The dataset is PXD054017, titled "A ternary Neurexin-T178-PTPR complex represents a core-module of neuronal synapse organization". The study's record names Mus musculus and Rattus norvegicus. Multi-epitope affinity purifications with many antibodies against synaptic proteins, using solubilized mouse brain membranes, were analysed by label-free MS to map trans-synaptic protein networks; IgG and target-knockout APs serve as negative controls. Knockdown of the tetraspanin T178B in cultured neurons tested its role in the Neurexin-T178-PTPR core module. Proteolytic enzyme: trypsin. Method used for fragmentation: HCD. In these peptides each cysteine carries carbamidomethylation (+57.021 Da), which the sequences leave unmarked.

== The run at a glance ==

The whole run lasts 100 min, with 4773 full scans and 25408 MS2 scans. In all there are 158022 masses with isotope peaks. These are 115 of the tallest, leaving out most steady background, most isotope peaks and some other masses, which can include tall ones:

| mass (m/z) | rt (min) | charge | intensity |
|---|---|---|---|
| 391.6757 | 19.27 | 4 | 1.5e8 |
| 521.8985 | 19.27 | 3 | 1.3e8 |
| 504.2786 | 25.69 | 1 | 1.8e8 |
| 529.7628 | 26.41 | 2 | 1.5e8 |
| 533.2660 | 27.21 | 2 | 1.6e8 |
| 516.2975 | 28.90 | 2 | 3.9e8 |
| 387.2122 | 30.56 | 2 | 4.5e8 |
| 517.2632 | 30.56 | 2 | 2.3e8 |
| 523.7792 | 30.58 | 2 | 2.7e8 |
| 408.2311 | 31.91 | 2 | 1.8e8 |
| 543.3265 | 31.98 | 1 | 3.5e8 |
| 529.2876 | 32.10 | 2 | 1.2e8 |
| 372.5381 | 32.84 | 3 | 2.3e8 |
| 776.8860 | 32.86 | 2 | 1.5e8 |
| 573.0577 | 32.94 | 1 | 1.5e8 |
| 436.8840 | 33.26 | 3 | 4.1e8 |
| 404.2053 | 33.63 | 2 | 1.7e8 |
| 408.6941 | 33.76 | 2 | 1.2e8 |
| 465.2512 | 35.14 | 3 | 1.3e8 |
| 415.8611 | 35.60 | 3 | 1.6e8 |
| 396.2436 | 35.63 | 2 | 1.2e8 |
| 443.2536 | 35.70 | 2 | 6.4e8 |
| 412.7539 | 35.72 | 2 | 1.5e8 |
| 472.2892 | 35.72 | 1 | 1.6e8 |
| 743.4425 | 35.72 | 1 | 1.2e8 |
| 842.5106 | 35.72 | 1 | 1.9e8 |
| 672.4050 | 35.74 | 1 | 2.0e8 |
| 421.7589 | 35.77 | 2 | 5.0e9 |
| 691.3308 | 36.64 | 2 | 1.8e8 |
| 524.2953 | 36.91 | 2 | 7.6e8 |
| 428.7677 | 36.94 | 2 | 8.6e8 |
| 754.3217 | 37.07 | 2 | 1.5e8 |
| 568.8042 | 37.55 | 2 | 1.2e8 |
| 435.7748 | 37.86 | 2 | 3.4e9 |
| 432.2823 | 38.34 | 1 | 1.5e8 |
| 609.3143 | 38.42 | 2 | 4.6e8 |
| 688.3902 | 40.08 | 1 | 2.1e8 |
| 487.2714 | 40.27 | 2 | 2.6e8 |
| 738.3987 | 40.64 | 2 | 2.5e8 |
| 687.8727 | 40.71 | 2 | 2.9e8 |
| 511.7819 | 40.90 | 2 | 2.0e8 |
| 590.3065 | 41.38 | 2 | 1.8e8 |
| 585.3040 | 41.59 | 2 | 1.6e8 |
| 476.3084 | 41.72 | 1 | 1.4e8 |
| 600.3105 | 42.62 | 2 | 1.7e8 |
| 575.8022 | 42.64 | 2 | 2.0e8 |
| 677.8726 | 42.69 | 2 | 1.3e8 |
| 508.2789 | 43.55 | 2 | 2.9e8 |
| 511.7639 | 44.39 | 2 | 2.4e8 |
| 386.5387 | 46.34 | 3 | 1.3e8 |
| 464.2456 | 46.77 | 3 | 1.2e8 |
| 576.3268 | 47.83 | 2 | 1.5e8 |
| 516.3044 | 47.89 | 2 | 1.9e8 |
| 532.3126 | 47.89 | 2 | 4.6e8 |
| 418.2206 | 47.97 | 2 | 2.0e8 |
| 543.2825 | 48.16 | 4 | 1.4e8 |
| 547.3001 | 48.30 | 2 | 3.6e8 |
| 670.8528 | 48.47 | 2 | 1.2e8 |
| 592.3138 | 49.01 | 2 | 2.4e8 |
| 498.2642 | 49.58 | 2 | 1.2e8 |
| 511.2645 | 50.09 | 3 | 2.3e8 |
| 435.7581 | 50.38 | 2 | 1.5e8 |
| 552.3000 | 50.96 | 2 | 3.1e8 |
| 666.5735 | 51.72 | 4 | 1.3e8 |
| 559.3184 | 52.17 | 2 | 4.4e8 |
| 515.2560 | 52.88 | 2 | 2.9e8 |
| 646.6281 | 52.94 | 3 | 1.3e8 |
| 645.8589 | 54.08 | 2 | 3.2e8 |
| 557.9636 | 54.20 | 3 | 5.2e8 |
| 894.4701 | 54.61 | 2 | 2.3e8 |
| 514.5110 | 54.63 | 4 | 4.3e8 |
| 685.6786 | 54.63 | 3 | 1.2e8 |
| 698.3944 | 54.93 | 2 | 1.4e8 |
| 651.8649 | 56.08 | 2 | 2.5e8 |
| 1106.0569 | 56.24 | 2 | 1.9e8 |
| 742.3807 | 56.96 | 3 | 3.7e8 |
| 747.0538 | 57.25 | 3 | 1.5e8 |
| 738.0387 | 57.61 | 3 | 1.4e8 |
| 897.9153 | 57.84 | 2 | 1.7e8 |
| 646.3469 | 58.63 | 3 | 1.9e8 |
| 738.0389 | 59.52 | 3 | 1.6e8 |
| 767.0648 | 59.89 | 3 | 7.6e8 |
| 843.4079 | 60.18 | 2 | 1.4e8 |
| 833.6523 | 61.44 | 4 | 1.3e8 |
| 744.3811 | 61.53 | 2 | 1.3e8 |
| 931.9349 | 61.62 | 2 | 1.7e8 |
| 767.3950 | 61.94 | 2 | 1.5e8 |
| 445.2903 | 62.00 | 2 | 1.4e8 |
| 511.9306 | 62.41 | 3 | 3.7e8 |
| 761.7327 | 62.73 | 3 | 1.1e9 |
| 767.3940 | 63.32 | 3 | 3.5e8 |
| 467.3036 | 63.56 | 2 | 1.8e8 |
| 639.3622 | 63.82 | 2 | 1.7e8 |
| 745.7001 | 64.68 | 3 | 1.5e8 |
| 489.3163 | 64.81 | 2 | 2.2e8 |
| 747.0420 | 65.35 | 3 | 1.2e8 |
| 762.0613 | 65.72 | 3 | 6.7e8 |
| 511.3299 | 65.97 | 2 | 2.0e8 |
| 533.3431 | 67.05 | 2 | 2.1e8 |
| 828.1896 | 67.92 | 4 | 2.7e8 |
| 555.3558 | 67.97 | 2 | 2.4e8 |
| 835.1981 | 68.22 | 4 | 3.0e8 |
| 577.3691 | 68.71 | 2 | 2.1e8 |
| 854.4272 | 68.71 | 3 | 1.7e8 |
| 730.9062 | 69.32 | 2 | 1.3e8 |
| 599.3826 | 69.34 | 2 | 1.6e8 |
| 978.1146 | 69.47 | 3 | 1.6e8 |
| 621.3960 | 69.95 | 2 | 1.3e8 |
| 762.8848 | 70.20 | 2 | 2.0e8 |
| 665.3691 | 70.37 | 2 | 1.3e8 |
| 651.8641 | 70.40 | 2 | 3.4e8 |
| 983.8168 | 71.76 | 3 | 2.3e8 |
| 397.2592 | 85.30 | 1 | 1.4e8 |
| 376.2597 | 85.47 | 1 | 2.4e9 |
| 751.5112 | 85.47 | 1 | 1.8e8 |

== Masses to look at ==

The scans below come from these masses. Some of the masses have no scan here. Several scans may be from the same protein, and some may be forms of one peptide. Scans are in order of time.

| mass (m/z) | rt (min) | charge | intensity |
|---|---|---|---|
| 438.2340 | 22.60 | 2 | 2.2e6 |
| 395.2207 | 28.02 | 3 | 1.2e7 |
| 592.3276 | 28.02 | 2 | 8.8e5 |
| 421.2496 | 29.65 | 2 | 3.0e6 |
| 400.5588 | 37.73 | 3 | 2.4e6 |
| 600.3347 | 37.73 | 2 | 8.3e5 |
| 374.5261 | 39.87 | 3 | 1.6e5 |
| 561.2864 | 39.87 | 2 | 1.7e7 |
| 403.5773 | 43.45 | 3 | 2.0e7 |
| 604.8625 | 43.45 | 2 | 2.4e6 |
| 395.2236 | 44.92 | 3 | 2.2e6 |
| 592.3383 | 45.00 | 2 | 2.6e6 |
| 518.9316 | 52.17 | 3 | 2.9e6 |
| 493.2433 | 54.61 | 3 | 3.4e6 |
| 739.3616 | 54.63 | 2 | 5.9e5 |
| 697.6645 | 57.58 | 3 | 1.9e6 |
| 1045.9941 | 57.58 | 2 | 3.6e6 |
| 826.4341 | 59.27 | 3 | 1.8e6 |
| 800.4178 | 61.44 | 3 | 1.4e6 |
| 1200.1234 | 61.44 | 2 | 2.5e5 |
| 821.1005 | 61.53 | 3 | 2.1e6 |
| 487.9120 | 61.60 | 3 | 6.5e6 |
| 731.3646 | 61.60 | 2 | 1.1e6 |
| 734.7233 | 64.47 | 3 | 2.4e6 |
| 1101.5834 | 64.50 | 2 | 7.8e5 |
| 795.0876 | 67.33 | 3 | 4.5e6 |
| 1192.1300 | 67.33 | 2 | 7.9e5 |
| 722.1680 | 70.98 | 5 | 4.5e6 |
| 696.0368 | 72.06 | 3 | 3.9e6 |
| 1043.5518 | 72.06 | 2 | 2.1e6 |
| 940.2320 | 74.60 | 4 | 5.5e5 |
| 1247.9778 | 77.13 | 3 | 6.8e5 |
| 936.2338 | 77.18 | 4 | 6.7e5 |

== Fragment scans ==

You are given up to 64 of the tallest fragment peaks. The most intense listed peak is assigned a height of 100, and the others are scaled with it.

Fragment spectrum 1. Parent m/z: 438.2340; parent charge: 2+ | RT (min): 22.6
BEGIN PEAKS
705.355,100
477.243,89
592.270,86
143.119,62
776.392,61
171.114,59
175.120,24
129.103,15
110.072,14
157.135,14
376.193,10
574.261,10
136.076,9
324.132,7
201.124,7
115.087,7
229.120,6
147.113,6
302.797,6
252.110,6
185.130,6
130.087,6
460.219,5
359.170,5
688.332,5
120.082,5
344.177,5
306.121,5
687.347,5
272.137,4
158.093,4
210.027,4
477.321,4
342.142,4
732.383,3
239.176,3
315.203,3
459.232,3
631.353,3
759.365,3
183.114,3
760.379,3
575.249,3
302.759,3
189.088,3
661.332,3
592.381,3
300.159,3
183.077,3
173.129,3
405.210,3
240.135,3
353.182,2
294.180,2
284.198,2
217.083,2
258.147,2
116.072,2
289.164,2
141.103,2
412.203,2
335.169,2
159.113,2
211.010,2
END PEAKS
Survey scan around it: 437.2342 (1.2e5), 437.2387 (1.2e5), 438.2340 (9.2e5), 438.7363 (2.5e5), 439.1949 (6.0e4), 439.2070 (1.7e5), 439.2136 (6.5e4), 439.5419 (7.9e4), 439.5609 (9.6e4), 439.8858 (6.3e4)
Fragment ions: a2 (143.119) | AL-28 internal (157.135) | y1-17 (158.093) | b2 (171.114) | y1 (175.120) | AL internal (185.130) | TS internal (189.088) | LD-28 internal (201.124) | DT internal (217.083) | LD internal (229.120) | y2-17 (272.137) | b3 (284.198) | y2 (289.164) | ALD internal (300.159) | y6-18^2+ (344.177) | y6^2+ (353.182) | y3-17 (359.170) | y3 (376.193) | y4-18 (459.232) | y4-17 (460.219) | y4 (477.243) | y5-18 (574.261) | y5-17 (575.249) | y5 (592.270) | y6-18 (687.347) | y6-17 (688.332) | y6 (705.355) | y7-17 (759.365) | y7 (776.392)
Suggested sequence: VALDTSNR
Match confidence: 99%

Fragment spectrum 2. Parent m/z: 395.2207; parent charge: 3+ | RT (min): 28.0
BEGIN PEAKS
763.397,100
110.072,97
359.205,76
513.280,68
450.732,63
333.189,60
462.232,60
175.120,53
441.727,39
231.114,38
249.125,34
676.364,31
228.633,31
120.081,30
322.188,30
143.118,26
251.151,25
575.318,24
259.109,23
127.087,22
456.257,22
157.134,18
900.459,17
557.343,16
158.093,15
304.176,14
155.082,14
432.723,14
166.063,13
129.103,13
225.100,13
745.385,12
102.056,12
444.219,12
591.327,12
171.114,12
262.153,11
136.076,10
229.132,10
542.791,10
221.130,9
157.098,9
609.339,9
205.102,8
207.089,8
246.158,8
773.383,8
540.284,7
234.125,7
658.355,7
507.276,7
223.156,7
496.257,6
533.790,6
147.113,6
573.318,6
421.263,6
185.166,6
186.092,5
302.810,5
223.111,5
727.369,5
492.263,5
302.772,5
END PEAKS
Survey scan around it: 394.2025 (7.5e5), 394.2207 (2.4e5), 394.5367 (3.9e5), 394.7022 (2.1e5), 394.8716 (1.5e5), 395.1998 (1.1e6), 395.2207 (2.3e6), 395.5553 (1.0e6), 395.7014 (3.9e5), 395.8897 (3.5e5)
Fragment ions: E immonium (102.056) | H immonium (110.072) | a2 (143.118) | y1-17 (158.093) | b2 (171.114) | y1 (175.120) | HS-18 internal (207.089) | IH-28 internal (223.156) | HS internal (225.100) | y2-17 (229.132) | y2 (246.158) | IH internal (251.151) | AIH internal (322.188) | y3 (333.189) | b4 (421.263) | y8-18^2+ (441.727) | y4-18 (444.219) | y8^2+ (450.732) | y4 (462.232) | y9^2+ (507.276) | y10-18^2+ (533.790) | y10^2+ (542.791) | y5 (575.318) | b6-18 (591.327) | b6 (609.339) | y6-18 (658.355) | y6 (676.364) | y7-18 (745.385) | y7 (763.397) | y8 (900.459)
Suggested sequence: VAIHSTLESAR
Match confidence: 99%

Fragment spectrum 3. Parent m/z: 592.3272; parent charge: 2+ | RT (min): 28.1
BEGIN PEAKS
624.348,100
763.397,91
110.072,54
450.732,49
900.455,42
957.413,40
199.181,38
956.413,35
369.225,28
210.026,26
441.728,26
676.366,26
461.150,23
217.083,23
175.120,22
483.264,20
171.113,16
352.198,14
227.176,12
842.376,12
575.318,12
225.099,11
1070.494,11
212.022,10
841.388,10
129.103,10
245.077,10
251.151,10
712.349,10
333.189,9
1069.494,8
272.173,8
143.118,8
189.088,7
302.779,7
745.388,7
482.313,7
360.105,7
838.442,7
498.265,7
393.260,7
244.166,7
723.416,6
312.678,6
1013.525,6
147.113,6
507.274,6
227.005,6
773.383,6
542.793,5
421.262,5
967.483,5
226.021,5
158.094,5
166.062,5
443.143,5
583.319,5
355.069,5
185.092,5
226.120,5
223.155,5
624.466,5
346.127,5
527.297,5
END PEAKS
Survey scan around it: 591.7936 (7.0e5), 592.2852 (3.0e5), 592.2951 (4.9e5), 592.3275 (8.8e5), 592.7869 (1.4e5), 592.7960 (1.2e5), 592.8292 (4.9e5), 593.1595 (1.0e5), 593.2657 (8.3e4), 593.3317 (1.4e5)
Same neutral mass as scan 2, in a different charge state and at about the same time. Recurring here: scan 2's y3, y5, y6, y7, y8, y8^2+, y9^2+ and y10^2+.
Fragment ions: H immonium (110.072) | a2 (143.118) | y1-17 (158.094) | b2 (171.113) | y1 (175.120) | y3 (333.189) | y8-18^2+ (441.728) | y8^2+ (450.732) | y9-18^2+ (498.265) | y9^2+ (507.274) | y10^2+ (542.793) | y5 (575.318) | precursor-18^2+ (583.319) | y6 (676.366) | y7-18 (745.388) | y7 (763.397) | y8 (900.455)
Suggested sequence: VAIHSTLESAR
Match confidence: 99%
Probably co-isolated: TDEDVPSAPPR (2+), giving b2 (217.083) | y2 (272.173) | b3 (346.127) | y3 (369.225) | b4 (461.150) | y5 (527.297) | y6 (624.348) | y7 (723.416) | y8 (838.442) | y9 (967.483)

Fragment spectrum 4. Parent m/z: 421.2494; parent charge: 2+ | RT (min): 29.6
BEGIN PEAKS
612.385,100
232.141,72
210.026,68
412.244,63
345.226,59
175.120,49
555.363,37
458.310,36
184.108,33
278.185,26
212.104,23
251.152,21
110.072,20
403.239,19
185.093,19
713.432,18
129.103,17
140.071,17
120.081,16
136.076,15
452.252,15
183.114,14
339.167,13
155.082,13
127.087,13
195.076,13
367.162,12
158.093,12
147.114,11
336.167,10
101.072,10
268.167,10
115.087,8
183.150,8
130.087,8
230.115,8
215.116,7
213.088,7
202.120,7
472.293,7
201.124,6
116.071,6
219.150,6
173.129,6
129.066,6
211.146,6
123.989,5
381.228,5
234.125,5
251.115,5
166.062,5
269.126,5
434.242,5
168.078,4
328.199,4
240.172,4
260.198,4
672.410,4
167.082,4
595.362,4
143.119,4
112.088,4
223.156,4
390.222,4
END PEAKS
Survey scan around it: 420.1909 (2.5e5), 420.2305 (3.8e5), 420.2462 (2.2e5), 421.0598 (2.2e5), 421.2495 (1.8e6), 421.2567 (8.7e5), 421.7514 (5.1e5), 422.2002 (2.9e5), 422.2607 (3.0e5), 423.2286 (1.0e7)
Fragment ions: a1 (101.072) | R-17 immonium (112.088) | GP-28 internal (127.087) | GP internal (155.082) | y1-17 (158.093) | y1 (175.120) | PL-28 internal (183.150) | a2 (202.120) | PL internal (211.146) | b2-18 (212.104) | b2-17 (213.088) | y2-17 (215.116) | b2 (230.115) | y2 (232.141) | GPL internal (268.167) | b3-18 (269.126) | y5^2+ (278.185) | y3-17 (328.199) | y3 (345.226) | b4-17 (367.162) | precursor-18^2+ (412.244) | y4 (458.310) | y5 (555.363) | y6-17 (595.362) | y6 (612.385) | y7 (713.432)
Suggested sequence: QTGPLIGR
Match confidence: 99%

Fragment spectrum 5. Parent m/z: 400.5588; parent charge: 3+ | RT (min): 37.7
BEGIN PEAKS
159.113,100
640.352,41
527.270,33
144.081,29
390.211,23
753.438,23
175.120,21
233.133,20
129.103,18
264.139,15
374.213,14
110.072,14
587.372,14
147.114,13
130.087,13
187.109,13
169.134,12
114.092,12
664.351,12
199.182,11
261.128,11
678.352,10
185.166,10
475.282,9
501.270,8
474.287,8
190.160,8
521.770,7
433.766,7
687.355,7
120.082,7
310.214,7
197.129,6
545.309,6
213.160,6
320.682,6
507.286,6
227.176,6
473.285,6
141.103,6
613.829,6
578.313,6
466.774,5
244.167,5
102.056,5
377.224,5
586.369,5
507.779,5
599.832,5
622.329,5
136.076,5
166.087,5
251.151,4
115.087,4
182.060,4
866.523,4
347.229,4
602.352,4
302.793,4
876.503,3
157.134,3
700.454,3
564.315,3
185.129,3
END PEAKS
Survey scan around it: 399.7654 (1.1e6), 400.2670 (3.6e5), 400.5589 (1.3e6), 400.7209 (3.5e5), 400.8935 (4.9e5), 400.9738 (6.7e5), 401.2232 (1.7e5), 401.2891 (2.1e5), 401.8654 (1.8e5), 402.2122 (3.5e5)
Fragment ions: H immonium (110.072) | a2 (159.113) | y1 (175.120) | b2 (187.109) | LL-28 internal (199.182) | LL internal (227.176) | M[Oxidation]L-28 internal (233.133) | LH internal (251.151) | M[Oxidation]L internal (261.128) | y4^2+ (264.139) | y5^2+ (320.682) | M[Oxidation]LL internal (374.213) | y6^2+ (377.224) | y3 (390.211) | y7^2+ (433.766) | VM[Oxidation]LL internal (473.285) | y8-64^2+ (475.282) | y8^2+ (507.286) | y4 (527.270) | y5 (640.352) | y6 (753.438) | y7 (866.523)
Suggested sequence: SVM[Oxidation]LLLHSQR
Match confidence: 99%

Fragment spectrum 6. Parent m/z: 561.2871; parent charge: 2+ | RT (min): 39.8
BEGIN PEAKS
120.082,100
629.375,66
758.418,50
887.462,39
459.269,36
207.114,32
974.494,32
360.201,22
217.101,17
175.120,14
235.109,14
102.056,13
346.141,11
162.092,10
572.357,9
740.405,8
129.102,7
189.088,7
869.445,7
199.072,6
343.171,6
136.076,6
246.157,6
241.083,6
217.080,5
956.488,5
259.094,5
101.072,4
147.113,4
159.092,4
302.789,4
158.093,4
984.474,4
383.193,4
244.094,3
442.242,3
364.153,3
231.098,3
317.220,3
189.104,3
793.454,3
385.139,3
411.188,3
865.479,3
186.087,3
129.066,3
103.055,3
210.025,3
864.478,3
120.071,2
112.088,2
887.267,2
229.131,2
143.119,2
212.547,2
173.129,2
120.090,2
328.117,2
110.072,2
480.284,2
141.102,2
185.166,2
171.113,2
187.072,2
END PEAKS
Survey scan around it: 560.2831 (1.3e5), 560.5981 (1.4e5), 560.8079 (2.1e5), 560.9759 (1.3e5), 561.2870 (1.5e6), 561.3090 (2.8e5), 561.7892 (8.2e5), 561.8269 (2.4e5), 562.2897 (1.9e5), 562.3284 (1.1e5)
Fragment ions: E immonium (102.056) | R-17 immonium (112.088) | F immonium (120.082) | GL-28 internal (143.119) | y1-17 (158.093) | GL internal (171.113) | y1 (175.120) | NA internal (186.087) | EG internal (187.072) | a2 (207.114) | y2-17 (229.131) | EE-28 internal (231.098) | b2 (235.109) | EE-18 internal (241.083) | y2 (246.157) | EE internal (259.094) | y3-17 (343.171) | b3-18 (346.141) | y3 (360.201) | b3 (364.153) | y4-17 (442.242) | y4 (459.269) | y5 (572.357) | y6 (629.375) | y7-18 (740.405) | y7 (758.418) | y8-18 (869.445) | y8 (887.462) | y9-18 (956.488) | y9 (974.494)
Suggested sequence: FSEEGLVNAR
Match confidence: 99%

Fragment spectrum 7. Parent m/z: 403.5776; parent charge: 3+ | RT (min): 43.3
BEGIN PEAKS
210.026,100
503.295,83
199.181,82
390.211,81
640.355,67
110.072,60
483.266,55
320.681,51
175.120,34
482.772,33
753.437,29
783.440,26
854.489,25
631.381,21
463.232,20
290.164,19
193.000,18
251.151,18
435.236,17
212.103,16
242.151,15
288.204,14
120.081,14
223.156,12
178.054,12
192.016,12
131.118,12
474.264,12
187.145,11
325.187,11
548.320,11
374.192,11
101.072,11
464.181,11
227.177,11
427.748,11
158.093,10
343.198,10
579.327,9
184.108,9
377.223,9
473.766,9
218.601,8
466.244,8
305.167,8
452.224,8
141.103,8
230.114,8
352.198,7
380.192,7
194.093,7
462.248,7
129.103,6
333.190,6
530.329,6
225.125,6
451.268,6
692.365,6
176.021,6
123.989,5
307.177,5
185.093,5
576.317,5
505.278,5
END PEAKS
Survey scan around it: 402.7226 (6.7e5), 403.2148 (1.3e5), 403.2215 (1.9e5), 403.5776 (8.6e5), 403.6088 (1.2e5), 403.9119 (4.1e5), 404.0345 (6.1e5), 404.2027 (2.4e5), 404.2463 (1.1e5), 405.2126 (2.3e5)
Fragment ions: Q immonium (101.072) | H immonium (110.072) | y1-17 (158.093) | y1 (175.120) | a2 (199.181) | QT-18 internal (212.103) | LH-28 internal (223.156) | b2 (227.177) | QT internal (230.114) | LQ internal (242.151) | LH internal (251.151) | y6^2+ (320.681) | LQT-18 internal (325.187) | y3 (333.190) | LQT internal (343.198) | TLH internal (352.198) | y7^2+ (377.223) | y4 (390.211) | y8^2+ (427.748) | y9-18^2+ (482.772) | y9-17^2+ (483.266) | y5 (503.295) | y10^2+ (548.320) | y6 (640.355) | y7 (753.437) | y8 (854.489)
Suggested sequence: LLQTLHLGTGR
Match confidence: 99%

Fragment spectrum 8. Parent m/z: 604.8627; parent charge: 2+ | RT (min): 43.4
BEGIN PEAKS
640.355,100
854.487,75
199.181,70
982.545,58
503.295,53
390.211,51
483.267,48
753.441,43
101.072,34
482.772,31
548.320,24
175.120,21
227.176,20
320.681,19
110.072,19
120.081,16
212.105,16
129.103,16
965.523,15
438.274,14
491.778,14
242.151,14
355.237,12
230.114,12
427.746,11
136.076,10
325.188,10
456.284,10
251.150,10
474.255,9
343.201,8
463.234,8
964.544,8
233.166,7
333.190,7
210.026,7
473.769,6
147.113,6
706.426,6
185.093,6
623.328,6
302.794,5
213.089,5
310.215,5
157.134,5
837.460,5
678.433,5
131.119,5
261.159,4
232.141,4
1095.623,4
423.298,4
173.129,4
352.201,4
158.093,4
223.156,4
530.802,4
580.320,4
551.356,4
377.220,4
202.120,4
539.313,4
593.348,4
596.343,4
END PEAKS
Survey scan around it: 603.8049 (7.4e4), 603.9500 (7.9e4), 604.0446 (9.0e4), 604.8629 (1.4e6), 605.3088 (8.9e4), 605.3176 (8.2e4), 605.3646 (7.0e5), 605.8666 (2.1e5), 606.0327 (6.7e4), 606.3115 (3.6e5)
Same neutral mass as scan 7, at another charge and at about the same time. Recurring here: scan 7's y5, y6, y6^2+, y7, y7^2+, y8, y8^2+ and y10^2+.
Fragment ions: Q immonium (101.072) | H immonium (110.072) | y1-17 (158.093) | y1 (175.120) | a2 (199.181) | QT-28 internal (202.120) | QT-18 internal (212.105) | LH-28 internal (223.156) | b2 (227.176) | QT internal (230.114) | y2 (232.141) | LQ internal (242.151) | LH internal (251.150) | y6^2+ (320.681) | LQT-18 internal (325.188) | y3 (333.190) | LQT internal (343.201) | TLH internal (352.201) | b3 (355.237) | y7^2+ (377.220) | y4 (390.211) | y8^2+ (427.746) | b4-18 (438.274) | b4 (456.284) | y9-18^2+ (482.772) | y9-17^2+ (483.267) | y9^2+ (491.778) | y5 (503.295) | y10-18^2+ (539.313) | y10^2+ (548.320) | b5-18 (551.356) | precursor-17^2+ (596.343) | y6-17 (623.328) | y6 (640.355) | a6 (678.433) | b6 (706.426) | y7 (753.441) | y8-17 (837.460) | y8 (854.487) | y9-18 (964.544) | y9-17 (965.523) | y9 (982.545) | y10 (1095.623)
Suggested sequence: LLQTLHLGTGR
Match confidence: 99%

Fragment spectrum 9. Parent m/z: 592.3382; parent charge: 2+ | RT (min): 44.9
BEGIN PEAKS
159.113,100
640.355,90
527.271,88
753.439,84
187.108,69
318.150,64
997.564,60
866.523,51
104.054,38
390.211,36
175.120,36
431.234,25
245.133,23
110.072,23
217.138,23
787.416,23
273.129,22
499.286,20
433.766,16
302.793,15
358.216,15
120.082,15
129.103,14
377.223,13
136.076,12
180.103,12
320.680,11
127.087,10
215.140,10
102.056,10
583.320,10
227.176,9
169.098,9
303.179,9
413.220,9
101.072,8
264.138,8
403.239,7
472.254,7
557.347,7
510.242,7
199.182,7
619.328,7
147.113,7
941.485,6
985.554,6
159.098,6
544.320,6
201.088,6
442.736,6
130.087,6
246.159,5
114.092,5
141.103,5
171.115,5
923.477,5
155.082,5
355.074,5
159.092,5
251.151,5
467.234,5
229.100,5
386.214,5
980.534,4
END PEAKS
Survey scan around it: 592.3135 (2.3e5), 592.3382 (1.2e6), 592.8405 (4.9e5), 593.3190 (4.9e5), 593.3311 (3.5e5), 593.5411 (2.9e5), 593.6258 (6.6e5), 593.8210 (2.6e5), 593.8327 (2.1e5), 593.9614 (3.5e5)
Compared with scan 5, the neutral mass is about 15.99 Da lighter. Recurring here: scan 5's y3, y4, y5, y5^2+, y6, y6^2+, y7 and y7^2+. Shifted by that mass, divided by the ion's charge: that scan's y8^2+ to 499.286.
Fragment ions: Q immonium (101.072) | M immonium (104.054) | H immonium (110.072) | a2 (159.113) | b2-18 (169.098) | y1 (175.120) | b2 (187.108) | LL-28 internal (199.182) | ML-28 internal (217.138) | LL internal (227.176) | ML internal (245.133) | LH internal (251.151) | y2 (303.179) | b3 (318.150) | y5^2+ (320.680) | MLL internal (358.216) | y6^2+ (377.223) | y3 (390.211) | a4 (403.239) | b4-18 (413.220) | b4 (431.234) | y7^2+ (433.766) | y8^2+ (499.286) | y4-17 (510.242) | y4 (527.271) | b5 (544.320) | y5 (640.355) | y6 (753.439) | y7 (866.523) | y8-17 (980.534) | y8 (997.564)
Suggested sequence: SVMLLLHSQR
Match confidence: 99%

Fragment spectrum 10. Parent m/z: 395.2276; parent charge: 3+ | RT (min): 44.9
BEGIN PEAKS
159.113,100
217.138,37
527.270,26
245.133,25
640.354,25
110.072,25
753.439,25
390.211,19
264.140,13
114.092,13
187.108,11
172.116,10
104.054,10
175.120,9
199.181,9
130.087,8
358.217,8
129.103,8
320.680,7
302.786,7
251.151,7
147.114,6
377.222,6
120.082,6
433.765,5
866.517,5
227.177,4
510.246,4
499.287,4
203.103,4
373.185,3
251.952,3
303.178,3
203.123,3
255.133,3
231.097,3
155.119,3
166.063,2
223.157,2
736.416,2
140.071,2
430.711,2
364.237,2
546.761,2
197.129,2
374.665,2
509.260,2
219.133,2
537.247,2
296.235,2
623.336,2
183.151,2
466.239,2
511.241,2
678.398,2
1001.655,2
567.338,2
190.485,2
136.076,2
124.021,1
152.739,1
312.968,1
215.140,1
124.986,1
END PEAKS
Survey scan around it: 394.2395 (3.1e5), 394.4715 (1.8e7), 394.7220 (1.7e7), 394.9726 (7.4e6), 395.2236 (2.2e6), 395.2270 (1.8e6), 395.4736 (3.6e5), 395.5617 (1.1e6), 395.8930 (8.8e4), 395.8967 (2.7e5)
The same neutral mass as scan 9, in a different charge state and at about the same time. Shared peaks include that scan's y4, y5, y5^2+, y6, y6^2+, y7, y7^2+ and y8^2+.
Fragment ions: M immonium (104.054) | H immonium (110.072) | a2 (159.113) | y1 (175.120) | b2 (187.108) | LL-28 internal (199.181) | ML-28 internal (217.138) | LH-28 internal (223.157) | LL internal (227.177) | ML internal (245.133) | LH internal (251.151) | y4-18^2+ (255.133) | y4^2+ (264.140) | y2 (303.178) | y5^2+ (320.680) | MLL internal (358.217) | LLH internal (364.237) | y3-17 (373.185) | y6^2+ (377.222) | y3 (390.211) | y7^2+ (433.765) | LHSQ internal (466.239) | y8^2+ (499.287) | y4-18 (509.260) | y4-17 (510.246) | y4 (527.270) | y5 (640.354) | y6-17 (736.416) | y6 (753.439) | y7 (866.517)
Suggested sequence: SVMLLLHSQR
Match confidence: 99%

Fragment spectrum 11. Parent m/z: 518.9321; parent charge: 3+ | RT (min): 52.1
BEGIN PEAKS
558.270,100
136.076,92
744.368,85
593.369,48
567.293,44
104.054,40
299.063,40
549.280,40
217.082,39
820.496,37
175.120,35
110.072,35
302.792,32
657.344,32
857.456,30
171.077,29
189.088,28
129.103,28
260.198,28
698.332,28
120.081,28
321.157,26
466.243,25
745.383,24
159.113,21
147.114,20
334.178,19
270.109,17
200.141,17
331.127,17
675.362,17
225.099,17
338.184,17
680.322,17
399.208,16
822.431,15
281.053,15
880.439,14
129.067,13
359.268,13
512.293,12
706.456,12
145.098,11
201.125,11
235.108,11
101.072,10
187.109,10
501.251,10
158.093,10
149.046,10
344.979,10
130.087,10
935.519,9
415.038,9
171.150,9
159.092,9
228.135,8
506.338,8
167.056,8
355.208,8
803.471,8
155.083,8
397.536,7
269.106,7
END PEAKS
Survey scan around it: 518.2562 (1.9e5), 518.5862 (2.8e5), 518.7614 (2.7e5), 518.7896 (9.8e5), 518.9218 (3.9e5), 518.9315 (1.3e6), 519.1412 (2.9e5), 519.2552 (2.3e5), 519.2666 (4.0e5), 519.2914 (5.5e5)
Fragment ions: Q immonium (101.072) | M immonium (104.054) | H immonium (110.072) | Y immonium (136.076) | y1-17 (158.093) | SV-28 internal (159.113) | y1 (175.120) | SV internal (187.109) | SL internal (201.125) | b2 (225.099) | y2-17 (321.157) | b3 (338.184) | b4 (466.243) | y3 (501.251) | b5-18 (549.280) | y4 (558.270) | b5 (567.293) | y5 (657.344) | b6-18 (680.322) | b6 (698.332) | y6 (744.368) | y7 (857.456) | b8-18 (880.439)
Suggested sequence: HSLQTMLSVGYYR
Match confidence: 99%
Probably co-isolated: TDNISFVLK (2+), giving y1 (147.114) | b2 (217.082) | y2 (260.198) | b3 (331.127) | y3 (359.268) | y4 (506.338) | y5 (593.369) | y6 (706.456) | y7 (820.496) | y8 (935.519)

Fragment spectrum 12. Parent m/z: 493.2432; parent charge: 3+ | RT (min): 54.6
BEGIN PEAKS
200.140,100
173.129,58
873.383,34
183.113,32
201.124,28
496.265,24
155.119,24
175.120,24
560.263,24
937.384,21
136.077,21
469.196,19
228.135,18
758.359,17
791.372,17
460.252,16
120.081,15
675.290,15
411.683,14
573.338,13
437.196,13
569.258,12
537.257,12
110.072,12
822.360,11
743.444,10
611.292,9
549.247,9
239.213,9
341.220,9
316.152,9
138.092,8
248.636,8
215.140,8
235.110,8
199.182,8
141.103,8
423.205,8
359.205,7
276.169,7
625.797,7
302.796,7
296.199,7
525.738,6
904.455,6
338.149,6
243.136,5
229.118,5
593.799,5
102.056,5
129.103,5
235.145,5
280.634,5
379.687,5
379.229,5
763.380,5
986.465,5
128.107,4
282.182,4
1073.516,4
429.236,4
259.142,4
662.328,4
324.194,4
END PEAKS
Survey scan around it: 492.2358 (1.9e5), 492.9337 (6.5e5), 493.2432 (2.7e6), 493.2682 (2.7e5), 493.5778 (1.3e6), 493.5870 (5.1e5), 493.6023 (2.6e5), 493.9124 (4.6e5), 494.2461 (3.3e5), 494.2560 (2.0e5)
Fragment ions: H immonium (110.072) | F immonium (120.081) | LS-28 internal (173.129) | y1 (175.120) | LS-18 internal (183.113) | a2 (200.140) | LS internal (201.124) | b2 (228.135) | ID internal (229.118) | y4-64^2+ (248.636) | y2-17 (259.142) | y2 (276.169) | y4^2+ (280.634) | SID internal (316.152) | b3-17 (324.194) | y5^2+ (338.149) | b3 (341.220) | y3-64 (359.205) | y6-64^2+ (379.687) | y6^2+ (411.683) | y3 (423.205) | LSID internal (429.236) | y7-64^2+ (437.196) | y7^2+ (469.196) | y4-64 (496.265) | y8^2+ (525.738) | y9-64^2+ (537.257) | y4 (560.263) | y9^2+ (569.258) | y10-64^2+ (593.799) | y5-64 (611.292) | y10^2+ (625.797) | y5 (675.290) | y6-64 (758.359) | y6 (822.360) | y7-64 (873.383) | y7 (937.384)
Suggested sequence: NLLSIDFDHM[Oxidation]TR
Match confidence: 99%

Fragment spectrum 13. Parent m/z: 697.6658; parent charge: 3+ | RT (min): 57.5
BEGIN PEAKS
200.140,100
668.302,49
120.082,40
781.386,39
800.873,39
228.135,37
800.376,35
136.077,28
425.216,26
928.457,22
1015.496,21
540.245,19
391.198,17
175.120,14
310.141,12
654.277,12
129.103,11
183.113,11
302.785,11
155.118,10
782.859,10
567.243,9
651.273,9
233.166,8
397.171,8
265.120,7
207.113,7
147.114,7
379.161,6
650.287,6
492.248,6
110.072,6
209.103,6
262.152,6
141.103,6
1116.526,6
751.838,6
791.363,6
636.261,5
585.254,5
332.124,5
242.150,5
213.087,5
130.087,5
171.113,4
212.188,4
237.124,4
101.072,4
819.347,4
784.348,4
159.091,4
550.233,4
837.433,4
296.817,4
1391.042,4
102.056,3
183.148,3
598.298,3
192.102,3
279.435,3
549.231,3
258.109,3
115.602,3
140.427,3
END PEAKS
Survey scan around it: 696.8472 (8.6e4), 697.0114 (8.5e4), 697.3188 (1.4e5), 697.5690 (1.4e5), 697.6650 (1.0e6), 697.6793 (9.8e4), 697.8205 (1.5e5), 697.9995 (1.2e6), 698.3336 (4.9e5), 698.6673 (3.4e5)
Fragment ions: Q immonium (101.072) | F immonium (120.082) | Y immonium (136.077) | y1 (175.120) | a2 (200.140) | PD internal (213.087) | b2 (228.135) | YT-28 internal (237.124) | IQ internal (242.150) | y2 (262.152) | YT internal (265.120) | PPD internal (310.141) | b3 (391.198) | PPDS internal (397.171) | y3 (425.216) | b4 (492.248) | y4 (540.245) | PPDSST internal (585.254) | y5-18 (650.287) | y5-17 (651.273) | y5 (668.302) | y13^2+ (751.838) | y6 (781.386) | b7-17 (784.348) | y14-18^2+ (791.363) | y14^2+ (800.376) | y14^2+ iso1 (800.873) | y7 (928.457) | y8 (1015.496) | y9 (1116.526)
Suggested sequence: NIYTPPDSSTSFIQDYSR
Match confidence: 99%

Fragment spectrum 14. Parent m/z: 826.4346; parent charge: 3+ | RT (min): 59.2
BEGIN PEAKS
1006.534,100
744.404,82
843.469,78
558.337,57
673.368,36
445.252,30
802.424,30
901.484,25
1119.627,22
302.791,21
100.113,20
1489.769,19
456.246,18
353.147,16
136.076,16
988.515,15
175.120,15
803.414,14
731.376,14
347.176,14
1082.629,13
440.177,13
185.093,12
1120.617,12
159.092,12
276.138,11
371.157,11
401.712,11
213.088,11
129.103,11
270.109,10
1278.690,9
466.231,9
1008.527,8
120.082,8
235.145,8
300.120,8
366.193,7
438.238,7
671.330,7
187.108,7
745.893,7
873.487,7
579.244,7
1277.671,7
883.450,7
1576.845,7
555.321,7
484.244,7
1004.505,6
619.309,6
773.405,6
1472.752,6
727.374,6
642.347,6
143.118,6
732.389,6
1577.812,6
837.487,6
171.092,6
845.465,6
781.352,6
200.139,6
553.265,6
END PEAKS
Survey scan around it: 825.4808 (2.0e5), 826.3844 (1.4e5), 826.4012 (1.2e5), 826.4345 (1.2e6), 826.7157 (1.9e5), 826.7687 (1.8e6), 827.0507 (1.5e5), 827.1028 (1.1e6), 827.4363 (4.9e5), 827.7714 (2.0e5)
Fragment ions: Y immonium (136.076) | y1 (175.120) | PS internal (185.093) | VS internal (187.108) | KA internal (200.139) | PD internal (213.088) | PDG internal (270.109) | b2 (276.138) | SPD internal (300.120) | b3 (347.176) | b7^2+ (366.193) | PDGT internal (371.157) | b8^2+ (401.712) | y4 (445.252) | PSSLA internal (456.246) | PDGTL internal (484.244) | y5 (558.337) | b14-17^2+ (671.330) | y6 (673.368) | y7-17 (727.374) | b7 (731.376) | y7 (744.404) | b8 (802.424) | b9-64 (837.487) | y8 (843.469) | a9 (873.487) | b9 (901.484) | b10 (988.515) | y9 (1006.534) | y20-18^2+ (1008.527) | y10 (1119.627) | y14-17 (1472.752) | y14 (1489.769)
Suggested sequence: M[Oxidation]KAPSSLAVSPDGTLYVADLGNVR
Match confidence: 99%

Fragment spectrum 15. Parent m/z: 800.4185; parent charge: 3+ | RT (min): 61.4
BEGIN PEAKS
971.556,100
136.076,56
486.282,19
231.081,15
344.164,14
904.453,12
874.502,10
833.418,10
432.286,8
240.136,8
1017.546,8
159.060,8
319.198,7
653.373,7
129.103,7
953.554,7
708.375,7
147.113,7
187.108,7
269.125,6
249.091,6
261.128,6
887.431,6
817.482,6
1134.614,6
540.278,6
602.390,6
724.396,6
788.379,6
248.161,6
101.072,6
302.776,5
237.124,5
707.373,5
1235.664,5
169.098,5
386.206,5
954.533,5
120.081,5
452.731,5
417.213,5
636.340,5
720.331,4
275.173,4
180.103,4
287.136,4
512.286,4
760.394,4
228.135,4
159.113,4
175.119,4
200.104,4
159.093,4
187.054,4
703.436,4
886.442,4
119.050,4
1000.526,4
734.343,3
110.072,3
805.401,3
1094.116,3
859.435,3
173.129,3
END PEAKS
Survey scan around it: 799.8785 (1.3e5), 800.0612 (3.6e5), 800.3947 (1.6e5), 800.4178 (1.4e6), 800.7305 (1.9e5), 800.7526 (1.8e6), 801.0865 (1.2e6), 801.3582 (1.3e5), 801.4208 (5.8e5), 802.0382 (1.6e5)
Fragment ions: Q immonium (101.072) | y1-18 (129.103) | Y immonium (136.076) | y1 (147.113) | a2 (159.113) | b2-18 (169.098) | b2 (187.108) | AQ internal (200.104) | NL internal (228.135) | M[Oxidation]T-18 internal (231.081) | b3-18 (240.136) | y2 (248.161) | M[Oxidation]T internal (249.091) | LM[Oxidation] internal (261.128) | PGN internal (269.125) | SAQ internal (287.136) | y3 (319.198) | b4 (386.206) | y4 (432.286) | y10^2+ (486.282) | PGNTGL internal (540.278) | y6 (602.390) | y7 (703.436) | b7 (720.331) | y8 (817.482) | b8 (833.418) | y9 (874.502) | b9-18 (886.442) | b9-17 (887.431) | b9 (904.453) | y10-18 (953.554) | y10-17 (954.533) | y10 (971.556) | b10-17 (1000.526) | b10 (1017.546) | y11 (1134.614) | y12 (1235.664)
Suggested sequence: VSAQGYNLALM[Oxidation]TYPGNTGLLATK
Match confidence: 99%

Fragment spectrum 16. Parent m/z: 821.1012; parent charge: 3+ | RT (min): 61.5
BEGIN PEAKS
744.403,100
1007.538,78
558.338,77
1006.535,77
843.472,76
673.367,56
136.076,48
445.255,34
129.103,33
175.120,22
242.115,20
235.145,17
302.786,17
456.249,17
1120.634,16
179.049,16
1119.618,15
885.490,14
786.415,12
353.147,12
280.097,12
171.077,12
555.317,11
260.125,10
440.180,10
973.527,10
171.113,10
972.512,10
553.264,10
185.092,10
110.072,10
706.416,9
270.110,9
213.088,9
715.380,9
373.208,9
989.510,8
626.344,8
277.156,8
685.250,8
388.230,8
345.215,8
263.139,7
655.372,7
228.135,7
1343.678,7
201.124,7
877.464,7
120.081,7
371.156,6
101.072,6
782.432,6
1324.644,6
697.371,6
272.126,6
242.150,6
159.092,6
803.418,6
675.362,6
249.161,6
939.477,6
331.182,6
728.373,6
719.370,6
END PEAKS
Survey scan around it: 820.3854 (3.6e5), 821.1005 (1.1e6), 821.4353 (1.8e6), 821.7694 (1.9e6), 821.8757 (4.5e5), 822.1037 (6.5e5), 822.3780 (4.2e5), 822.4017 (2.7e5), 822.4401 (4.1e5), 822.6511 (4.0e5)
Compared with scan 14, this peptide measures about 16.00 Da lighter. The peaks in common include that scan's y1, y4, y5, y6, y7, y8, y9 and y10. Shifted by that mass: scan 14's b3 to 331.182, b7 to 715.380, b8 to 786.415, b9 to 885.490, b10 to 972.512.
Fragment ions: Y immonium (136.076) | AV internal (171.113) | y1 (175.120) | PS internal (185.092) | SL internal (201.124) | PD internal (213.088) | YV-28 internal (235.145) | LY-28 internal (249.161) | YV internal (263.139) | PDG internal (270.110) | PSS internal (272.126) | LY internal (277.156) | b3 (331.182) | PDGT internal (371.156) | y3 (388.230) | y4 (445.255) | PSSLA internal (456.249) | PSSLAV internal (555.317) | y5 (558.338) | y6 (673.367) | b7-18 (697.371) | b7 (715.380) | b15-18^2+ (719.370) | b15^2+ (728.373) | y7 (744.403) | b8 (786.415) | y8 (843.472) | b9 (885.490) | b10 (972.512) | y9-17 (989.510) | y9 (1006.535) | y9 iso1 (1007.538) | y10 (1119.618) | b14-18 (1324.644)
Suggested sequence: MKAPSSLAVSPDGTLYVADLGNVR
Match confidence: 99%

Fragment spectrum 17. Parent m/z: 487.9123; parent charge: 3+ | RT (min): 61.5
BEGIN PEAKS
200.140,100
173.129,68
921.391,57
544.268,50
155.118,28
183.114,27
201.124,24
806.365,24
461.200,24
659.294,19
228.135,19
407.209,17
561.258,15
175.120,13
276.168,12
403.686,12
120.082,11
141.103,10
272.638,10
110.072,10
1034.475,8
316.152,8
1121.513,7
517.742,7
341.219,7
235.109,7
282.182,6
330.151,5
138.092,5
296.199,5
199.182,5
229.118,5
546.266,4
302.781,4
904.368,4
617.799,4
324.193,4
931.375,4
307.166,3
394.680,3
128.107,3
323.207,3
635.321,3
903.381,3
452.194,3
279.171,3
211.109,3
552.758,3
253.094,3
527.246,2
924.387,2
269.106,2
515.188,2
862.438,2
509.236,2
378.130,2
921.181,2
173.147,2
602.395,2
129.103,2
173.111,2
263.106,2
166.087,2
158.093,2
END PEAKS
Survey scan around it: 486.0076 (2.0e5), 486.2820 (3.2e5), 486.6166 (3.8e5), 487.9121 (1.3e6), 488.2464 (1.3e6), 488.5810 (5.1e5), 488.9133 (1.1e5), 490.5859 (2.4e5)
Against scan 12, the neutral mass is about 15.99 Da lighter. Shared peaks include that scan's b2, b3, y1 and y2. Moved by the same mass, divided by the ion's charge: that scan's y3 to 407.209, y4 to 544.268, y4^2+ to 272.638, y5 to 659.294, y5^2+ to 330.151.
Fragment ions: H immonium (110.072) | F immonium (120.082) | y1-17 (158.093) | LS-28 internal (173.129) | y1 (175.120) | LS-18 internal (183.114) | a2 (200.140) | LS internal (201.124) | b2-17 (211.109) | b2 (228.135) | ID internal (229.118) | DF-28 internal (235.109) | DH internal (253.094) | DF internal (263.106) | HM internal (269.106) | y4^2+ (272.638) | y2 (276.168) | SID internal (316.152) | b3-18 (323.207) | b3-17 (324.193) | y5^2+ (330.151) | b3 (341.219) | DFD internal (378.130) | y6-18^2+ (394.680) | y6^2+ (403.686) | y3 (407.209) | y7-18^2+ (452.194) | y7^2+ (461.200) | DFDH internal (515.188) | y8^2+ (517.742) | y4-17 (527.246) | y4 (544.268) | y9^2+ (561.258) | y10^2+ (617.799) | y5 (659.294) | y6 (806.365) | y7-18 (903.381) | y7-17 (904.368) | y7 (921.391) | y8 (1034.475) | y9 (1121.513)
Suggested sequence: NLLSIDFDHMTR
Match confidence: 99%

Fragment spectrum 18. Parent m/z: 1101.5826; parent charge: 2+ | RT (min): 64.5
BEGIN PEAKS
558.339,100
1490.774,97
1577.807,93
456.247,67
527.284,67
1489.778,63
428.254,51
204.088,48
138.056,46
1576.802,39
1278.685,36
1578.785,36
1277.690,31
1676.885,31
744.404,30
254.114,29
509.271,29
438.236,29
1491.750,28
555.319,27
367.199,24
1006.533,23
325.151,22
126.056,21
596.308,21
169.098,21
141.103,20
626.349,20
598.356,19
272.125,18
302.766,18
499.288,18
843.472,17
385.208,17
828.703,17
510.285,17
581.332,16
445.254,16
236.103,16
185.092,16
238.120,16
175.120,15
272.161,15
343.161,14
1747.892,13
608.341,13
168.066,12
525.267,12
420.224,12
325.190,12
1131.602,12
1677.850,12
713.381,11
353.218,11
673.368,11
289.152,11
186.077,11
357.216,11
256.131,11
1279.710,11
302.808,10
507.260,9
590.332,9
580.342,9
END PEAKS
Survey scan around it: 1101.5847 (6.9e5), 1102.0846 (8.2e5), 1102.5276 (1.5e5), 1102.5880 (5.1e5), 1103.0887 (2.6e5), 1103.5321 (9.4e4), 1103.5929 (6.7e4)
Compared with scan 16, the neutral mass is about 259.13 Da lighter. Shared peaks include scan 16's y1, y4, y5, y6, y7, y8 and y9. Shifted by that mass: scan 16's b7 to 456.247 (b5 here), b8 to 527.284 (b6 here), b9 to 626.349 (b7 here), b10 to 713.381 (b8 here).
Fragment ions: a2 (141.103) | b2 (169.098) | y1 (175.120) | PS internal (185.092) | b3-18 (238.120) | PSS-18 internal (254.114) | b3 (256.131) | PSS internal (272.125) | SLA internal (272.161) | b4-18 (325.151) | b4 (343.161) | PSSL internal (385.208) | a5 (428.254) | b5-18 (438.236) | y4 (445.254) | b5 (456.247) | a6 (499.288) | b6-18 (509.271) | b6 (527.284) | PSSLAV internal (555.319) | y5 (558.339) | a7 (598.356) | b7-18 (608.341) | b7 (626.349) | y6 (673.368) | b8 (713.381) | y7 (744.404) | y8 (843.472) | y9 (1006.533) | y12 (1277.690) | y12 iso1 (1278.685) | y14 (1489.778) | y14 iso1 (1490.774) | y15 (1576.802)
Suggested sequence: APSSLAVSPDGTLYVADLGNVR
Match confidence: 99%

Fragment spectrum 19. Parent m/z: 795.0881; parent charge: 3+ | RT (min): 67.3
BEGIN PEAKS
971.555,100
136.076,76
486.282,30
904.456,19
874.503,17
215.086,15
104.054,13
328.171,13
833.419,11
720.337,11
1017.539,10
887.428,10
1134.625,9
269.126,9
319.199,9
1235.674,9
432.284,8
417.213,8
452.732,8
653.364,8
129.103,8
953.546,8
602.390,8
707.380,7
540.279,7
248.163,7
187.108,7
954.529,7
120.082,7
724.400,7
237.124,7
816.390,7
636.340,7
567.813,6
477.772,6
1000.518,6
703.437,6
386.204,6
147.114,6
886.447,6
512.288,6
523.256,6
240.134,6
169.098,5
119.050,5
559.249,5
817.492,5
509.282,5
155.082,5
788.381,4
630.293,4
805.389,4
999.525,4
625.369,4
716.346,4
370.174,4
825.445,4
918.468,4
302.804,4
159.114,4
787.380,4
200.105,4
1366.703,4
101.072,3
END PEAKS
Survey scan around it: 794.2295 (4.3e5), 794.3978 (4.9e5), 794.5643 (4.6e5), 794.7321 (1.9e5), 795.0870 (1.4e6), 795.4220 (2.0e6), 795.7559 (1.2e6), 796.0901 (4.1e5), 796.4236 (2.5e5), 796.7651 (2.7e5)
Compared with scan 15, the neutral mass is about 15.99 Da lighter. The peaks in common include scan 15's y4, y6, y7, y9, y10, y10^2+, y11 and y12.
Fragment ions: Q immonium (101.072) | M immonium (104.054) | y1-18 (129.103) | Y immonium (136.076) | y1 (147.114) | PG internal (155.082) | a2 (159.114) | b2-18 (169.098) | b2 (187.108) | AQ internal (200.105) | b3-18 (240.134) | y2 (248.163) | PGN internal (269.126) | y3 (319.199) | PGNT internal (370.174) | b4 (386.204) | y4 (432.284) | y10-17^2+ (477.772) | y10^2+ (486.282) | PGNTGL internal (540.279) | y11^2+ (567.813) | y6 (602.390) | y7 (703.437) | b7 (720.337) | b8-17 (816.390) | b8 (833.419) | y9 (874.503) | b9-18 (886.447) | b9-17 (887.428) | b9 (904.456) | y10-18 (953.546) | y10-17 (954.529) | y10 (971.555) | y19^2+ (999.525) | b10-17 (1000.518) | b10 (1017.539) | y11 (1134.625) | y12 (1235.674) | y13 (1366.703)
Suggested sequence: VSAQGYNLALMTYPGNTGLLATK
Match confidence: 99%

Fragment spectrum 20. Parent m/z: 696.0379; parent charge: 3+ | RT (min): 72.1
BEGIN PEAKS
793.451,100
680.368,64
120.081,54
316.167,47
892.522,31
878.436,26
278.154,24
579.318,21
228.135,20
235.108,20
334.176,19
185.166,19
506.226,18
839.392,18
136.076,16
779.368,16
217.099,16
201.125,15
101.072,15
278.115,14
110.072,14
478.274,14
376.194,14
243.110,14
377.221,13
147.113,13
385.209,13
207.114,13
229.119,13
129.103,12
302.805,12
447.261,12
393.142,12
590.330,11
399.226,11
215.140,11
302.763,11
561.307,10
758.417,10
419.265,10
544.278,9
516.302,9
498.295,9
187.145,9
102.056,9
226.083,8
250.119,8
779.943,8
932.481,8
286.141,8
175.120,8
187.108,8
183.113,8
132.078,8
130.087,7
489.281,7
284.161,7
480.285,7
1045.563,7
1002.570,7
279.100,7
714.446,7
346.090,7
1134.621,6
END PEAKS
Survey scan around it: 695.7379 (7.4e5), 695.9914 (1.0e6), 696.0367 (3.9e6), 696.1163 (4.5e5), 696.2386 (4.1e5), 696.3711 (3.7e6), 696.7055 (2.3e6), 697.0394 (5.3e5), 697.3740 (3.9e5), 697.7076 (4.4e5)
Fragment ions: Q immonium (101.072) | F immonium (120.081) | y1-18 (129.103) | y1-17 (130.087) | Y immonium (136.076) | y1 (147.113) | TV-18 internal (183.113) | SV internal (187.108) | IT-28 internal (187.145) | TV internal (201.125) | a2 (207.114) | IT internal (215.140) | b2-18 (217.099) | IN internal (228.135) | DL internal (229.119) | b2 (235.108) | NQ internal (243.110) | NY-28 internal (250.119) | NY internal (278.115) | y2 (278.154) | YD internal (279.100) | b3-18 (316.167) | b3 (334.176) | y3 (377.221) | NYD internal (393.142) | a4 (419.265) | b4 (447.261) | y4 (478.274) | INYD internal (506.226) | b5-17 (544.278) | b5 (561.307) | y5 (579.318) | y6 (680.368) | y7 (793.451) | b7 (839.392) | y8 (892.522) | y9-18 (1002.570) | y10 (1134.621)
Suggested sequence: FSVINYDLNQVITTTVMK
Match confidence: 99%

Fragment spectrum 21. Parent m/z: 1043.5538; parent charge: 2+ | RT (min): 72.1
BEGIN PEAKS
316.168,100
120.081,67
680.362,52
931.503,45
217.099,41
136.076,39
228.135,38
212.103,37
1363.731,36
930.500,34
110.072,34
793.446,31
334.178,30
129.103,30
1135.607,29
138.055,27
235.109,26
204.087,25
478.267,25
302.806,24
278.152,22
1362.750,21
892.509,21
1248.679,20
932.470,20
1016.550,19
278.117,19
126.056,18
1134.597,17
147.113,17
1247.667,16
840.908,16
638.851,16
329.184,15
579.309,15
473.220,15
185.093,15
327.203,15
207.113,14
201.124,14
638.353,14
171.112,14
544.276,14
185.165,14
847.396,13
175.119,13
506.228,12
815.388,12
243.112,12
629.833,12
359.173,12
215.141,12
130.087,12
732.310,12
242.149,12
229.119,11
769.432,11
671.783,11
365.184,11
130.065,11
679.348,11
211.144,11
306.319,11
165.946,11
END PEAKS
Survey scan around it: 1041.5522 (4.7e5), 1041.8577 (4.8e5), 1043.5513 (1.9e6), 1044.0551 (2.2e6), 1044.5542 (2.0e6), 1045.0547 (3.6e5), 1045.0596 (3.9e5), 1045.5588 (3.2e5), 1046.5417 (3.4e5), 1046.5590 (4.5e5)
Same neutral mass as scan 20, at another charge and at about the same time. Recurring here: scan 20's y1, y2, y4, y5, y6, y7, y8 and y10.
Fragment ions: F immonium (120.081) | y1-18 (129.103) | y1-17 (130.087) | Y immonium (136.076) | y1 (147.113) | TV internal (201.124) | a2 (207.113) | b2-18 (217.099) | IN internal (228.135) | DL internal (229.119) | b2 (235.109) | y2 (278.152) | b3-18 (316.168) | VIN internal (327.203) | b3 (334.178) | y4 (478.267) | b5-17 (544.276) | y5 (579.309) | y6 (680.362) | y7 (793.446) | y8 (892.509) | y10 (1134.597) | y12 (1362.750)
Suggested sequence: FSVINYDLNQVITTTVMK
Match confidence: 99%

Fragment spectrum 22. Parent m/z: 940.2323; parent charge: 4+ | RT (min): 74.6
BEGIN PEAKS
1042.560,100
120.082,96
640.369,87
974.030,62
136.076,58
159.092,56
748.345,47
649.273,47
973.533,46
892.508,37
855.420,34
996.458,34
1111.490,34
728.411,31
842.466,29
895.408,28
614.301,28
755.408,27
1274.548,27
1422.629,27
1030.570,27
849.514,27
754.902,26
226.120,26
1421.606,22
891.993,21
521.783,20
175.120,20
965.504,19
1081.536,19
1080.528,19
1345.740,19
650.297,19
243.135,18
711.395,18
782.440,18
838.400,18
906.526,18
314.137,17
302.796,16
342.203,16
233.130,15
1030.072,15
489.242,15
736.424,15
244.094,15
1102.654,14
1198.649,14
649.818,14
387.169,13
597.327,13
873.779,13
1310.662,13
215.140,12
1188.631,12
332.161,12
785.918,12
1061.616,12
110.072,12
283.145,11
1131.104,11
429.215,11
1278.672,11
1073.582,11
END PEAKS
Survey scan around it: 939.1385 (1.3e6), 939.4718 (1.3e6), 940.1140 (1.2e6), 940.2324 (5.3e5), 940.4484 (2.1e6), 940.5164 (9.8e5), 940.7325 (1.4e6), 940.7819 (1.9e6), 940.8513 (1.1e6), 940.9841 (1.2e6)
Fragment ions: Y immonium (136.076) | W immonium (159.092) | y1 (175.120) | a2 (215.140) | b2 (243.135) | PTD internal (314.137) | b3 (429.215) | PTDLAV internal (597.327) | y12^2+ (728.411) | y13^2+ (785.918) | y14^2+ (842.466) | b7 (855.420) | y22^3+ (873.779) | y15^2+ (891.993) | y16^2+ (973.533) | y16^2+ iso1 (974.030) | y17^2+ (1030.072) | y17^2+ iso1 (1030.570) | y18^2+ (1073.582)
Suggested sequence: LEWPTDLAVNPM[Oxidation]DNSLYVLDNNIVLQISENRR
Match confidence: 90%
Probably co-isolated: VPLPSEILGPVDQYLGVPYAAPPIGEK (3+), giving y6 (640.369) | b7 (736.424) | y8 (782.440) | b8 (849.514) | y10 (1042.560) | b11 (1102.654) | y12 (1198.649) | b13 (1345.740)

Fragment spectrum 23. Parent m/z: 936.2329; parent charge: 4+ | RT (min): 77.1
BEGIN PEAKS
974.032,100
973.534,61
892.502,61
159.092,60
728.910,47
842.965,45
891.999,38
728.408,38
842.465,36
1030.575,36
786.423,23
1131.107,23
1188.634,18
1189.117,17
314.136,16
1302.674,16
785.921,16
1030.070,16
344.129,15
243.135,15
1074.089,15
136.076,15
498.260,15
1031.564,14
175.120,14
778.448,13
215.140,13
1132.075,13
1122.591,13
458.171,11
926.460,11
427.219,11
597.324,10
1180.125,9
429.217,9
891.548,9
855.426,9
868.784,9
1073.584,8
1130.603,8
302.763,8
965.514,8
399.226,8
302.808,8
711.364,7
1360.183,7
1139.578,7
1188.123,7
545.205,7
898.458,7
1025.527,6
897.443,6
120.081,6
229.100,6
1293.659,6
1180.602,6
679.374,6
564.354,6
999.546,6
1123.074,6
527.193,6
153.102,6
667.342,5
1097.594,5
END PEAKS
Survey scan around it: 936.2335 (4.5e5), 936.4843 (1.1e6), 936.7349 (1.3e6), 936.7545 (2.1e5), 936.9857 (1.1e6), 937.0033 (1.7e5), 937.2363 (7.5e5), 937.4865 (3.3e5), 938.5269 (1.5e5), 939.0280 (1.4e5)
Against scan 22, the neutral mass is about 16.00 Da lighter. Shared peaks include scan 22's y1, y12^2+, y13^2+, y14^2+, y15^2+, y16^2+, y17^2+ and y18^2+.
Fragment ions: Y immonium (136.076) | W immonium (159.092) | y1 (175.120) | a2 (215.140) | b2 (243.135) | PTD internal (314.136) | PMD internal (344.129) | DLAV internal (399.226) | PTDL internal (427.219) | b3 (429.217) | NPMD internal (458.171) | PTDLA internal (498.260) | PMDNS internal (545.205) | PTDLAV internal (597.324) | y12^2+ (728.408) | y12^2+ iso1 (728.910) | y13^2+ (785.921) | y13^2+ iso1 (786.423) | y14^2+ (842.465) | y14^2+ iso1 (842.965) | b7 (855.426) | y15^2+ (891.999) | y15^2+ iso1 (892.502) | b8 (926.460) | y16^2+ (973.534) | y16^2+ iso1 (974.032) | b9 (1025.527) | y17^2+ (1030.070) | y17^2+ iso1 (1030.575) | y18^2+ (1073.584) | y18^2+ iso1 (1074.089) | y9-17 (1097.594) | y19^2+ (1130.603) | b10 (1139.578) | y20^2+ (1188.123) | y20^2+ iso1 (1188.634) | y22-17^2+ (1293.659)
Suggested sequence: LEWPTDLAVNPMDNSLYVLDNNIVLQISENRR
Match confidence: 99%

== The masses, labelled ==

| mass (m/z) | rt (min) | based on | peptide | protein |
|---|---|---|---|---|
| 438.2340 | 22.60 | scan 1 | VALDTSNR | Tenm1 |
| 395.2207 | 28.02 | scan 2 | VAIHSTLESAR | Tenm1 |
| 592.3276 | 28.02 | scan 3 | VAIHSTLESAR | Tenm1 |
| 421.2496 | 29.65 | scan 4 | QTGPLIGR | Tenm1 |
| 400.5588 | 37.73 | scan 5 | SVM[Oxidation]LLLHSQR | Tenm1 |
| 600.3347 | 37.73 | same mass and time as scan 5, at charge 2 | SVM[Oxidation]LLLHSQR | Tenm1 |
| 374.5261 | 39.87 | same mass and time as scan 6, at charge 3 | FSEEGLVNAR | Tenm1 |
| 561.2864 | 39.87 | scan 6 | FSEEGLVNAR | Tenm1 |
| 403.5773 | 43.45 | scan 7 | LLQTLHLGTGR | Tenm1 |
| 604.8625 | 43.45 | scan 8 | LLQTLHLGTGR | Tenm1 |
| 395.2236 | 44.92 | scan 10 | SVMLLLHSQR | Tenm1 |
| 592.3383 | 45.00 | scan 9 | SVMLLLHSQR | Tenm1 |
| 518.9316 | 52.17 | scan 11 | HSLQTMLSVGYYR | Tenm1 |
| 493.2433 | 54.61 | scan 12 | NLLSIDFDHM[Oxidation]TR | Tenm1 |
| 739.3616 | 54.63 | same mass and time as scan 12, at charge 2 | NLLSIDFDHM[Oxidation]TR | Tenm1 |
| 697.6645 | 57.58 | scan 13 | NIYTPPDSSTSFIQDYSR | Tenm1 |
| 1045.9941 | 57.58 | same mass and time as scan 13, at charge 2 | NIYTPPDSSTSFIQDYSR | Tenm1 |
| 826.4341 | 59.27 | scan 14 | M[Oxidation]KAPSSLAVSPDGTLYVADLGNVR | Tenm1 |
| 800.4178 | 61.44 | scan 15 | VSAQGYNLALM[Oxidation]TYPGNTGLLATK | Tenm1 |
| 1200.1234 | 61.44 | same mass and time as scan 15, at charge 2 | VSAQGYNLALM[Oxidation]TYPGNTGLLATK | Tenm1 |
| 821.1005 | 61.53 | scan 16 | MKAPSSLAVSPDGTLYVADLGNVR | Tenm1 |
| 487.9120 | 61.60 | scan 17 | NLLSIDFDHMTR | Tenm1 |
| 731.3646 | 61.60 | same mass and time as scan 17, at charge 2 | NLLSIDFDHMTR | Tenm1 |
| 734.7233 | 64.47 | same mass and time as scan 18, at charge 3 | APSSLAVSPDGTLYVADLGNVR | Tenm1 |
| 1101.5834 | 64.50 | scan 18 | APSSLAVSPDGTLYVADLGNVR | Tenm1 |
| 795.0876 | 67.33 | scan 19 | VSAQGYNLALMTYPGNTGLLATK | Tenm1 |
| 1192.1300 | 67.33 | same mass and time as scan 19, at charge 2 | VSAQGYNLALMTYPGNTGLLATK | Tenm1 |
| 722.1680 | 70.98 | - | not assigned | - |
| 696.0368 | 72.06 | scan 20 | FSVINYDLNQVITTTVMK | Tenm1 |
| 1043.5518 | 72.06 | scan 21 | FSVINYDLNQVITTTVMK | Tenm1 |
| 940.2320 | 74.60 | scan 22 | LEWPTDLAVNPM[Oxidation]DNSLYVLDNNIVLQISENRR | Tenm1 |
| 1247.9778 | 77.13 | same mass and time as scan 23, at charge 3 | LEWPTDLAVNPMDNSLYVLDNNIVLQISENRR | Tenm1 |
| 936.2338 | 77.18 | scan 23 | LEWPTDLAVNPMDNSLYVLDNNIVLQISENRR | Tenm1 |

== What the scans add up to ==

- Scans 1, 2, 3, 4, 5, 6, 7, 8, 9, 10, 11, 12, 13, 14, 15, 16, 17, 18, 19, 20, 21, 22 and 23: 14 peptides of Teneurin-1 (Tenm1, Q9WTS4, Mus musculus). These scans cover residues 1370-1401, 1425-1435, 1500-1523, 1627-1649, 1690-1697, 1801-1812, 1896-1905, 1928-1958, 1962-1972, 2023-2030, 2035-2044 and 2086-2103 of its 2731 residues.